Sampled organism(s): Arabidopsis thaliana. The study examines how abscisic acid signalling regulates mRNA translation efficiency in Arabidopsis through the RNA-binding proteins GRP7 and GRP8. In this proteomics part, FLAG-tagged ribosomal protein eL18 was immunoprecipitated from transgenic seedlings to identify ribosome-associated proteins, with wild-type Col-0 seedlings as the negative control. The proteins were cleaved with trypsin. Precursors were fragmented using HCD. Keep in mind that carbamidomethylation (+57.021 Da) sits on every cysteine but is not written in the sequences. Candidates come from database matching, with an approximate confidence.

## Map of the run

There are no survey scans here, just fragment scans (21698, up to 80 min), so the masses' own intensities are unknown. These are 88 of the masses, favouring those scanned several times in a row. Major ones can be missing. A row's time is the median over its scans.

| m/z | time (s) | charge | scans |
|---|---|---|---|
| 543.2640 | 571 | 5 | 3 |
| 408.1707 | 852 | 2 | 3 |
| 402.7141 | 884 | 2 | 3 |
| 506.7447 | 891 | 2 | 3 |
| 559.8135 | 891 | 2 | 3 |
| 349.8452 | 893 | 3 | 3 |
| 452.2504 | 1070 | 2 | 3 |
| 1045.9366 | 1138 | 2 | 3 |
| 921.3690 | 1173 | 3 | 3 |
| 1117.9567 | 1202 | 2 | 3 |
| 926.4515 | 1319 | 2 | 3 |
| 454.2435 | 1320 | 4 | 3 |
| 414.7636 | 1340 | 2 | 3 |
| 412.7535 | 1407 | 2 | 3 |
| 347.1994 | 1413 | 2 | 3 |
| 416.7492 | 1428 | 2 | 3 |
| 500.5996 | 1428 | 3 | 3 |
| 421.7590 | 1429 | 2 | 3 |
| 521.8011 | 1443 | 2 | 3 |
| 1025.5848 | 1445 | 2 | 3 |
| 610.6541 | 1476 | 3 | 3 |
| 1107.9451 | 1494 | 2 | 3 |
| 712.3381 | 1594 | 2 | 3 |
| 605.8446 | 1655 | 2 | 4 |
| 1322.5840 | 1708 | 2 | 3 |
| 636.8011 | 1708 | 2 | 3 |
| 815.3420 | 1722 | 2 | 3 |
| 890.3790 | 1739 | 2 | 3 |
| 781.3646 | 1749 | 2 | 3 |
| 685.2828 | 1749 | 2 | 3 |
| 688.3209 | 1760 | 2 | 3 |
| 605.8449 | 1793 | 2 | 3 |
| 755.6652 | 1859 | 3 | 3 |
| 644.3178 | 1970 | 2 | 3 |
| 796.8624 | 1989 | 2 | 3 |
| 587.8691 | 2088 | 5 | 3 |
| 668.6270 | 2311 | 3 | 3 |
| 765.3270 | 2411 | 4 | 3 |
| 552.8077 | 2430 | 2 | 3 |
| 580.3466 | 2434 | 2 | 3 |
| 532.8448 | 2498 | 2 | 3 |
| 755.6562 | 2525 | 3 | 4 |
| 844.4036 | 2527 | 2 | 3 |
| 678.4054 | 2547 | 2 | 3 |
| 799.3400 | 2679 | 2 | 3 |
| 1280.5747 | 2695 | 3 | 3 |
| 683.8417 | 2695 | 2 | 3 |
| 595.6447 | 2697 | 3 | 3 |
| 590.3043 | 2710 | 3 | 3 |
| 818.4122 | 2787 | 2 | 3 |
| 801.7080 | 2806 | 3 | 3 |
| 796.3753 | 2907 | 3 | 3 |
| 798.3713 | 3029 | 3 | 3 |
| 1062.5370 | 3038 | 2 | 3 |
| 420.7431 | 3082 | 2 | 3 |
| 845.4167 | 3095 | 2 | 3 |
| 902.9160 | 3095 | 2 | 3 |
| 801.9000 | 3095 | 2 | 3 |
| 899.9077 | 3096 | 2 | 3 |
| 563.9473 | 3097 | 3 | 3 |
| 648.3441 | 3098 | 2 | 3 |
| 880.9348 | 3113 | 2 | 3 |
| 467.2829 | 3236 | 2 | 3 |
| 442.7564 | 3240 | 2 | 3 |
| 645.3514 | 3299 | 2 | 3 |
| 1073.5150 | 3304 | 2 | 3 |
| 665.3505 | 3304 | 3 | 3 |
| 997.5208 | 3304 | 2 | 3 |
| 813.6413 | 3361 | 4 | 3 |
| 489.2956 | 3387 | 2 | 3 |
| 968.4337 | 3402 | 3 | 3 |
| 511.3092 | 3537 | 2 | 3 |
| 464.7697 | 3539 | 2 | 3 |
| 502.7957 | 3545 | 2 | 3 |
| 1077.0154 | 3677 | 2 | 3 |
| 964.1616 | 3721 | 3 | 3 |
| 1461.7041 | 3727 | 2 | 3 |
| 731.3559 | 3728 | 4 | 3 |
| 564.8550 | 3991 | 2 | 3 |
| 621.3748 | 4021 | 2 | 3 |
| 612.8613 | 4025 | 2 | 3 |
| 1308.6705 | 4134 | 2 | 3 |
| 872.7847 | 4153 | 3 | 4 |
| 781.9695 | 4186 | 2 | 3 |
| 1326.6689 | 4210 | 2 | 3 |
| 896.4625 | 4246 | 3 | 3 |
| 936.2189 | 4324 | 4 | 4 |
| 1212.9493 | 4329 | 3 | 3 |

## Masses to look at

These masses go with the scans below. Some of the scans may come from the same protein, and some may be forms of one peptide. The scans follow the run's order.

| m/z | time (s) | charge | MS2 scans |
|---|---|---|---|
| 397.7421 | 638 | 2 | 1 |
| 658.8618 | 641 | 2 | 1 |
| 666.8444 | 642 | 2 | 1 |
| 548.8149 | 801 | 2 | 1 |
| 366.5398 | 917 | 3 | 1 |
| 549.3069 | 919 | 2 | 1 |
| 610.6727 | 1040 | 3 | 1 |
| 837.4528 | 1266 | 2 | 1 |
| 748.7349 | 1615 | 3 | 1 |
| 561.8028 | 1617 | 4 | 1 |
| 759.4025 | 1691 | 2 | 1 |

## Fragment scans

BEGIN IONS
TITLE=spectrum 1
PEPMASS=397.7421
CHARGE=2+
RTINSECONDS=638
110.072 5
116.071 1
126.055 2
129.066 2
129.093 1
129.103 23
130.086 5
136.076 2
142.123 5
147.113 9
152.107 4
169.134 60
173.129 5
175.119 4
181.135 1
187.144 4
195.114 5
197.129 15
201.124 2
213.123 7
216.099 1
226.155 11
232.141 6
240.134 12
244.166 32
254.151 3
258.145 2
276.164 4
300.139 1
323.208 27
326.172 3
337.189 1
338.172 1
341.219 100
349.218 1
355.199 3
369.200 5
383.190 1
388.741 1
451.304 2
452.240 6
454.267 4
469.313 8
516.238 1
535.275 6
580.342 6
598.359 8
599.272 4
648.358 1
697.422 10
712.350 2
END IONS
Proposed peptide: PVEKPPK
Estimated confidence: 0.99
Matched peaks:
129.10: y1-H2O
130.09: y1-NH3
147.11: y1
169.13: a2
195.11: internal-PP
197.13: b2
226.16: y2-H2O
240.13: internal-EK-H2O
244.17: y2
258.15: internal-EK
276.16: b5²⁺
323.21: y3-H2O
326.17: b3
337.19: internal-EKP-H2O
341.22: y3
349.22: y6²⁺
355.20: internal-EKP
388.74: precursor-H2O²⁺
451.30: y4-H2O
454.27: b4
469.31: y4
580.34: y5-H2O
598.36: y5
697.42: y6

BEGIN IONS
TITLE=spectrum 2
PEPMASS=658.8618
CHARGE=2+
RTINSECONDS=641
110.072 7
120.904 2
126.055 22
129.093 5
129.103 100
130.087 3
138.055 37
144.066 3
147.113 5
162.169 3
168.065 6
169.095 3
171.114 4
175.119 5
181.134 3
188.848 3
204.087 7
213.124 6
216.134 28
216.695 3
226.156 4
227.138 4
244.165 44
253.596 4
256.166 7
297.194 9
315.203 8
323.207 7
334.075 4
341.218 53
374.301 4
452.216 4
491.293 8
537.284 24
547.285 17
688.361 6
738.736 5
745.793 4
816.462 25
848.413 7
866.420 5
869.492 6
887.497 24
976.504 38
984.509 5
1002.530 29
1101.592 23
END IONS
Against scan 1, this peptide measures about 522.24 Da heavier. Recurring here: that scan's y1, y2 and y3. Moved by the same mass, divided by the ion's charge: that scan's b3 to 848.41 (b8 here), b4 to 976.50 (b9 here), b5²⁺ to 537.28 (b10²⁺ here).
Proposed peptide: SKVDAPVEKPPK with a sodium ion in place of a proton (+21.982 Da) (unlocalised)
Estimated confidence: 0.90
Matched peaks:
129.10: y1-H2O
130.09: y1-NH3
147.11: y1
169.10: internal-AP
216.13: b2
226.16: y2-H2O
227.14: y2-NH3
244.17: y2
297.19: b3-H2O
315.20: b3
323.21: y3-H2O
341.22: y3
537.28: b10²⁺
816.46: y7
848.41: b8
869.49: y8-H2O
887.50: y8
976.50: b9
984.51: y9-H2O
1002.53: y9
1101.59: y10

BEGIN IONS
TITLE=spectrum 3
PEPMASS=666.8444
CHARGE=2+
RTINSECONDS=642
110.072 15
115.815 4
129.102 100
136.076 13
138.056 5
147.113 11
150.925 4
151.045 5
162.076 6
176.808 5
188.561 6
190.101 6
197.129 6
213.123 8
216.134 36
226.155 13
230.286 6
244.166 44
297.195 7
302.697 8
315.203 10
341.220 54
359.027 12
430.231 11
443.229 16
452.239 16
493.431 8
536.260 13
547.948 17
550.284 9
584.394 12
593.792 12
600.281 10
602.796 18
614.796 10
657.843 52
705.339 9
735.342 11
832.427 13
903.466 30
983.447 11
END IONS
Compared with scan 2, the neutral mass is about 15.97 Da heavier. The peaks in common include scan 2's b2, b3, y1, y2 and y3. Moved by the same mass: that scan's y7 to 832.43, y8 to 903.47.
Proposed peptide: SKVDAPVEKPPK, carrying a calcium ion in place of two protons (+37.947 Da) at an undetermined site
Estimated confidence: 0.90
Matched peaks:
129.10: y1-H2O
147.11: y1
197.13: internal-PV
216.13: b2
226.16: y2-H2O
244.17: y2
297.20: b3-H2O
315.20: b3
341.22: y3
430.23: b4
443.23: y8-H2O²⁺
452.24: y8²⁺
536.26: b10-H2O²⁺
550.28: y10-H2O²⁺
593.79: b11²⁺
657.84: precursor-H2O²⁺
832.43: y7
903.47: y8

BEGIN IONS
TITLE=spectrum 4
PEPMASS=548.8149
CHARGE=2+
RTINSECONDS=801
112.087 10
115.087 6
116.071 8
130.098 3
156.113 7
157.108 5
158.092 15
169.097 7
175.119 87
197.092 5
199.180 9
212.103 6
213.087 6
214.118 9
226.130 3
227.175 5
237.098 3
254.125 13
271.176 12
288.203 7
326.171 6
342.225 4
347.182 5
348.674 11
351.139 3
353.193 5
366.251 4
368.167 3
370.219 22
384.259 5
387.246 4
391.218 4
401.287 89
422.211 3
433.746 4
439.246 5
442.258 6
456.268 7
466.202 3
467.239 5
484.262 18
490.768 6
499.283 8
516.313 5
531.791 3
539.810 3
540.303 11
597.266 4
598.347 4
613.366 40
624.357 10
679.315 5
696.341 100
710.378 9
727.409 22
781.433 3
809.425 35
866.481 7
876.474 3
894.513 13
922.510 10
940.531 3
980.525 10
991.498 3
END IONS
Proposed peptide: VNRNPDLIR
Estimated confidence: 0.99
Matched peaks:
112.09: immonium R-NH3
157.11: y1-H2O
158.09: y1-NH3
175.12: y1
197.09: b2-NH3
199.18: internal-LI-CO
212.10: internal-NP
213.09: internal-PD
214.12: b2
227.18: internal-LI
271.18: y2-NH3
288.20: y2
326.17: internal-PDL
342.23: a3
348.67: b6²⁺
353.19: b3-NH3
370.22: b3
384.26: y3-NH3
401.29: y3
433.75: y7-NH3²⁺
442.26: y7²⁺
456.27: a4
467.24: b4-NH3
484.26: b4
490.77: y8-NH3²⁺
499.28: y8²⁺
516.31: y4
539.81: precursor-H2O²⁺
540.30: precursor-NH3²⁺
613.37: y5
679.32: b6-NH3
696.34: b6
710.38: y6-NH3
727.41: y6
781.43: a7
809.43: b7
866.48: y7-NH3
894.51: a8
922.51: b8
980.53: y8-NH3

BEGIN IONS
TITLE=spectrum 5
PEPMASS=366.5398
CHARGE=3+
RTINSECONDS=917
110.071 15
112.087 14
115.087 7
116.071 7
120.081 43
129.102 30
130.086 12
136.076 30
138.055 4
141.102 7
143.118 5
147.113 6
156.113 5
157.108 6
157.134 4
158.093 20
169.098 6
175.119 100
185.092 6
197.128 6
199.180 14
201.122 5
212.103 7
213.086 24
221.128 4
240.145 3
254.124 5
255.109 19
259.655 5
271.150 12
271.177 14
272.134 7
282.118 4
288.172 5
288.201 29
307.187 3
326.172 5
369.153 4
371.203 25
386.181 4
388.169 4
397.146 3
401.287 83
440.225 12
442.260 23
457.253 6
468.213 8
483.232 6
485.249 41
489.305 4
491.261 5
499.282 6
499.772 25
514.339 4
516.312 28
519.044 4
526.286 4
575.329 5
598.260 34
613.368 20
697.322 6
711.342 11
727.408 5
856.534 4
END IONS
Relative to scan 4, this peptide measures about 0.98 Da heavier. The peaks in common include scan 4's y1, y2, y3, y4, y5, y6 and y7²⁺. Moved by the same mass, divided by the ion's charge: that scan's b3 to 371.20, b4 to 485.25, b6 to 697.32, y8²⁺ to 499.77.
Proposed peptide: VN[Deamidated]RNPDLIR
Estimated confidence: 0.98
Matched peaks:
112.09: immonium R-NH3
157.11: y1-H2O
158.09: y1-NH3
175.12: y1
185.09: internal-PD-CO
212.10: internal-NP
213.09: internal-PD
271.15: internal-RN
271.18: y2-NH3
272.13: internal-N[Deamidated]R
288.20: y2
307.19: y5²⁺
326.17: internal-PDL
371.20: b3
386.18: internal-N[Deamidated]RN
401.29: y3
442.26: y7²⁺
457.25: a4
468.21: b4-NH3
483.23: internal-N[Deamidated]RNP
485.25: b4
491.26: y8-NH3²⁺
499.28: y4-NH3
499.77: y8²⁺
516.31: y4
613.37: y5
697.32: b6
727.41: y6

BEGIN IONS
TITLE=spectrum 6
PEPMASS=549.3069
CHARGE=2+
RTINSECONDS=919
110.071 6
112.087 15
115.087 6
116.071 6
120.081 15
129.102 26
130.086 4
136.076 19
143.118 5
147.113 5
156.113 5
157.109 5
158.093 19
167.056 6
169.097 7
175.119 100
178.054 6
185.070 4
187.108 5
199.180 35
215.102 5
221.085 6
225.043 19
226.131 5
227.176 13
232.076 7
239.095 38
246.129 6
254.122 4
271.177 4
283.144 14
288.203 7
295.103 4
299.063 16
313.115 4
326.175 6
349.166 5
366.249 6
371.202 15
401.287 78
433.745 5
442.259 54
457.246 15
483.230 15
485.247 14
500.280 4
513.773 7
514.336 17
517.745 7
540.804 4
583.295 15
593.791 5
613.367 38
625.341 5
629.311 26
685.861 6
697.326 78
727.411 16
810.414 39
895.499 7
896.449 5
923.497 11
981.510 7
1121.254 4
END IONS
The same neutral mass as scan 5, at another charge and at about the same time. Shared peaks include scan 5's b4, b6, y1, y2, y3, y5, y6 and y7²⁺.
Proposed peptide: VN[Deamidated]RNPDLIR
Estimated confidence: 0.99
Matched peaks:
112.09: immonium R-NH3
157.11: y1-H2O
158.09: y1-NH3
175.12: y1
187.11: a2
199.18: internal-LI-CO
215.10: b2
227.18: internal-LI
271.18: y2-NH3
288.20: y2
349.17: b6²⁺
371.20: b3
401.29: y3
433.75: y7-NH3²⁺
442.26: y7²⁺
483.23: internal-N[Deamidated]RNP
485.25: b4
613.37: y5
697.33: b6
727.41: y6
810.41: b7
895.50: a8
923.50: b8
981.51: y8-NH3

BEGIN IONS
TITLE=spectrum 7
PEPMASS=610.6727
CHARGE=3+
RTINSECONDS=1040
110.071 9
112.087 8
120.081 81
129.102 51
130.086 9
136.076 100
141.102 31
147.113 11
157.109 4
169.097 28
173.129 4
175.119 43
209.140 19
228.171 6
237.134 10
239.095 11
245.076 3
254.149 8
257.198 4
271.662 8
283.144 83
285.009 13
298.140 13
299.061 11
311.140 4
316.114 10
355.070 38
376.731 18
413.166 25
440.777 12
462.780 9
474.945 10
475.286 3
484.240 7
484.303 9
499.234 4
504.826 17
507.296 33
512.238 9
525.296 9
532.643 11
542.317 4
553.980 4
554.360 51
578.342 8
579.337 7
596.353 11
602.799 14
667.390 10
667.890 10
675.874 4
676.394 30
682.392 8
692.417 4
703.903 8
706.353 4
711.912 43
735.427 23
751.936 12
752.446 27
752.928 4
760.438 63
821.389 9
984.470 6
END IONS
Proposed peptide: FYPAEDVKKPLPNRR
Estimated confidence: 0.99
Matched peaks:
112.09: immonium R-NH3
120.08: immonium F
136.08: immonium Y
141.10: internal-PA-CO
157.11: y1-H2O
169.10: internal-PA
175.12: y1
228.17: internal-VK
245.08: internal-ED
257.20: internal-KK
271.66: y4²⁺
283.14: a2
298.14: internal-PAE
311.14: b2
316.11: internal-AED
376.73: y6²⁺
413.17: internal-PAED
440.78: y7²⁺
474.95: y12³⁺
504.83: y8²⁺
507.30: y13³⁺
512.24: internal-PAEDV
542.32: y4
554.36: y9²⁺
578.34: internal-PLPNR
667.39: y11-H2O²⁺
667.89: y11-H2O²⁺ 13C
676.39: y11²⁺
711.91: y12²⁺
735.43: y6-NH3
752.45: y6
760.44: y13²⁺

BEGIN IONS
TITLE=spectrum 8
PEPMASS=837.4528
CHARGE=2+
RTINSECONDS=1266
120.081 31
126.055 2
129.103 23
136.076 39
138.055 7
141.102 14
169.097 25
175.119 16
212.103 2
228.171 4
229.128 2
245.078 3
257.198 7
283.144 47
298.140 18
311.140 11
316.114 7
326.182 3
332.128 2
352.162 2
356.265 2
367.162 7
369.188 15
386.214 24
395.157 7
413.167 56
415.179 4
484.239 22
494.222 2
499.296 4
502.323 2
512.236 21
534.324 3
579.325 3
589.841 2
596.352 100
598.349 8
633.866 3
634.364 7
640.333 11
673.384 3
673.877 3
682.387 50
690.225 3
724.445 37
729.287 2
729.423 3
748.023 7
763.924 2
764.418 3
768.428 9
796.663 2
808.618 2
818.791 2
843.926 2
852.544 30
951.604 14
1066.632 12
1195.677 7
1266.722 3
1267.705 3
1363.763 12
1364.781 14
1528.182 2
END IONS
Against scan 7, the neutral mass is about 156.11 Da lighter. Shared peaks include that scan's b2 and y1. Moved by the same mass, divided by the ion's charge: scan 7's y4 to 386.21 (y3 here), y6 to 596.35 (y5 here), y11²⁺ to 598.35 (y10²⁺ here), y12²⁺ to 633.87 (y11²⁺ here), y13²⁺ to 682.39 (y12²⁺ here).
Proposed peptide: FYPAEDVKKPLPNR
Estimated confidence: 0.99
Matched peaks:
120.08: immonium F
136.08: immonium Y
141.10: internal-PA-CO
169.10: internal-PA
175.12: y1
212.10: internal-PN
228.17: internal-VK
245.08: internal-ED
257.20: internal-KK
283.14: a2
298.14: internal-PAE
311.14: b2
316.11: internal-AED
356.27: internal-VKK
369.19: y3-NH3
386.21: y3
413.17: internal-PAED
499.30: y4
512.24: internal-PAEDV
579.33: y5-NH3
589.84: y10-NH3²⁺
596.35: y5
598.35: y10²⁺
633.87: y11²⁺
640.33: internal-PAEDVK
673.38: y12-H2O²⁺
673.88: y12-NH3²⁺
682.39: y12²⁺
724.45: y6
763.92: y13²⁺
852.54: y7
951.60: y8
1066.63: y9
1195.68: y10
1266.72: y11
1363.76: y12

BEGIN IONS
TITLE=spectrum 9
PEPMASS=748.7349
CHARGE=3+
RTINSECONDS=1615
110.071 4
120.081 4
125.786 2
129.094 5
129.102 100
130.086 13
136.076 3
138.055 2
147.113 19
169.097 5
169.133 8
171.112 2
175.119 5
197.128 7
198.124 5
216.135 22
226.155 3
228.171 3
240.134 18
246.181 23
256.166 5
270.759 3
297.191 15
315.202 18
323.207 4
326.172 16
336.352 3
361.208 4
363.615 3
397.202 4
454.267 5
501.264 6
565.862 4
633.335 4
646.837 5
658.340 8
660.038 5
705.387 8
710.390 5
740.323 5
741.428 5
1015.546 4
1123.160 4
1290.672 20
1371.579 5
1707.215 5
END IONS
Compared with scan 3, this peptide measures about 911.51 Da heavier. The peaks in common include that scan's b2, b3 and y1.
Proposed peptide: SKVDAPVEKPPKFYPAEDVK
Estimated confidence: 0.90
Matched peaks:
120.08: immonium F
129.10: y1-H2O
130.09: y1-NH3
136.08: immonium Y
147.11: y1
198.12: b2-H2O
216.14: b2
228.17: y2-H2O
246.18: y2
297.19: b3-H2O
315.20: b3
323.21: internal-KPP
326.17: internal-PVE
361.21: y3
454.27: internal-PVEK
501.26: b5
633.34: internal-PPKFY
658.34: y6
1290.67: y11

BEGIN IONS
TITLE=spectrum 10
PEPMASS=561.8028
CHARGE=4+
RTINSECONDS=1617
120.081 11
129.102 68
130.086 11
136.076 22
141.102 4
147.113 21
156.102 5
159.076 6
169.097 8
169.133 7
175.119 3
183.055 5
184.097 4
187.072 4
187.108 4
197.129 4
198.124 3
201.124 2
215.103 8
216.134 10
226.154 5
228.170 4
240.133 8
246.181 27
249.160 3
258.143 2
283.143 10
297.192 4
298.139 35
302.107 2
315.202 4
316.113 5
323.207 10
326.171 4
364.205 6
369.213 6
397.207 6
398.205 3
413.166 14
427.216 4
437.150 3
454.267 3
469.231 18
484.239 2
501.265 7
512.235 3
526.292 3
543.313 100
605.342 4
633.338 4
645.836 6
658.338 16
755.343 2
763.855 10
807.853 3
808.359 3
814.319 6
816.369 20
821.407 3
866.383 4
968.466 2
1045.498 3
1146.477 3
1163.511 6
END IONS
Same neutral mass as scan 9, at another charge and at about the same time. Shared peaks include that scan's b2, b3, b5, y1, y2 and y6.
Proposed peptide: SKVDAPVEKPPKFYPAEDVK
Estimated confidence: 0.99
Matched peaks:
120.08: immonium F
129.10: y1-H2O
130.09: y1-NH3
136.08: immonium Y
147.11: y1
198.12: b2-H2O
216.13: b2
228.17: y2-H2O
246.18: y2
297.19: b3-H2O
298.14: internal-PAE
315.20: b3
316.11: internal-AED
323.21: internal-KPP
326.17: internal-PVE
397.21: internal-APVE
413.17: internal-PAED
454.27: internal-PVEK
484.24: b5-NH3
501.27: b5
512.24: internal-PAEDV
526.29: b10²⁺
633.34: internal-PPKFY
645.84: y11²⁺
658.34: y6
821.41: y7
968.47: y8

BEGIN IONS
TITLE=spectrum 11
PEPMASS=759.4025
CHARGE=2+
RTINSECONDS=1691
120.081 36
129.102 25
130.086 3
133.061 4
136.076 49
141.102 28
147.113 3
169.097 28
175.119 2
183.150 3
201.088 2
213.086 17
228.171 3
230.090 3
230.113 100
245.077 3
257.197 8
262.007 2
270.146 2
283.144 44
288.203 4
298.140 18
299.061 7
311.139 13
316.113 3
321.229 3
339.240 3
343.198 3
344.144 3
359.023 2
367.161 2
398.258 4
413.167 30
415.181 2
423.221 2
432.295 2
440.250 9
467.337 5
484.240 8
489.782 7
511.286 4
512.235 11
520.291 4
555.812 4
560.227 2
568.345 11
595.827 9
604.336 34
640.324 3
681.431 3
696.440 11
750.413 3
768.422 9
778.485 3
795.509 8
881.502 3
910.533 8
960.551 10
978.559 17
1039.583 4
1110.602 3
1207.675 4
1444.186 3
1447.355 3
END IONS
Against scan 8, the neutral mass is about 156.10 Da lighter. Shared peaks include that scan's b2. Shifted by that mass: scan 8's y3 to 230.11 (y2 here), y4 to 343.20 (y3 here), y5 to 440.25 (y4 here), y6 to 568.35 (y5 here), y7 to 696.44 (y6 here).
Proposed peptide: FYPAEDVKKPLPN
Estimated confidence: 0.99
Matched peaks:
120.08: immonium F
133.06: y1
136.08: immonium Y
141.10: internal-PA-CO
169.10: internal-PA
201.09: internal-AE
213.09: y2-NH3
228.17: internal-VK
230.11: y2
245.08: internal-ED
257.20: internal-KK
283.14: a2
298.14: internal-PAE
311.14: b2
316.11: internal-AED
339.24: internal-KPL
343.20: y3
344.14: internal-EDV
398.26: y7²⁺
413.17: internal-PAED
415.18: internal-AEDV
423.22: y4-NH3
440.25: y4
467.34: internal-KKPL
511.29: y9-H2O²⁺
512.24: internal-PAEDV
520.29: y9²⁺
555.81: y10²⁺
568.35: y5
595.83: y11-NH3²⁺
604.34: y11²⁺
696.44: y6
778.49: y7-NH3
795.51: y7
910.53: y8
1039.58: y9
1207.68: y11

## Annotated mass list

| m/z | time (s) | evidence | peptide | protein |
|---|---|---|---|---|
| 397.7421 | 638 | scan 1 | PVEKPPK | RPL6B (or a close relative) |
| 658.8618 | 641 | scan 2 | SKVDAPVEKPPK, carrying a sodium ion in place of a proton (+21.982 Da) at an undetermined site | RPL6B (or a close relative) |
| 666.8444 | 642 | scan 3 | SKVDAPVEKPPK with a calcium ion in place of two protons (+37.947 Da); the site is not settled | RPL6B (or a close relative) |
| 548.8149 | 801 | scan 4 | VNRNPDLIR | RPL6B (or a close relative) |
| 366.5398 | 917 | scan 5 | VN[Deamidated]RNPDLIR | RPL6B (or a close relative) |
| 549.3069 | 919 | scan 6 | VN[Deamidated]RNPDLIR | RPL6B (or a close relative) |
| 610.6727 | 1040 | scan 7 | FYPAEDVKKPLPNRR | RPL6B (or a close relative) |
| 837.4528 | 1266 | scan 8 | FYPAEDVKKPLPNR | RPL6B (or a close relative) |
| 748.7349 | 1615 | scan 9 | SKVDAPVEKPPKFYPAEDVK | RPL6B (or a close relative) |
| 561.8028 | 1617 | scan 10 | SKVDAPVEKPPKFYPAEDVK | RPL6B (or a close relative) |
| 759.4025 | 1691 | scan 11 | FYPAEDVKKPLPN | RPL6B (or a close relative) |

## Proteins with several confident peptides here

- Scans 1, 2, 3, 4, 5, 6, 7, 8, 9, 10 and 11: 7 peptides of Large ribosomal subunit protein eL6y (RPL6B, Q9C9C6). These scans cover residues 10-18 and 52-78 of its 233 residues. Each could also come from a close relative.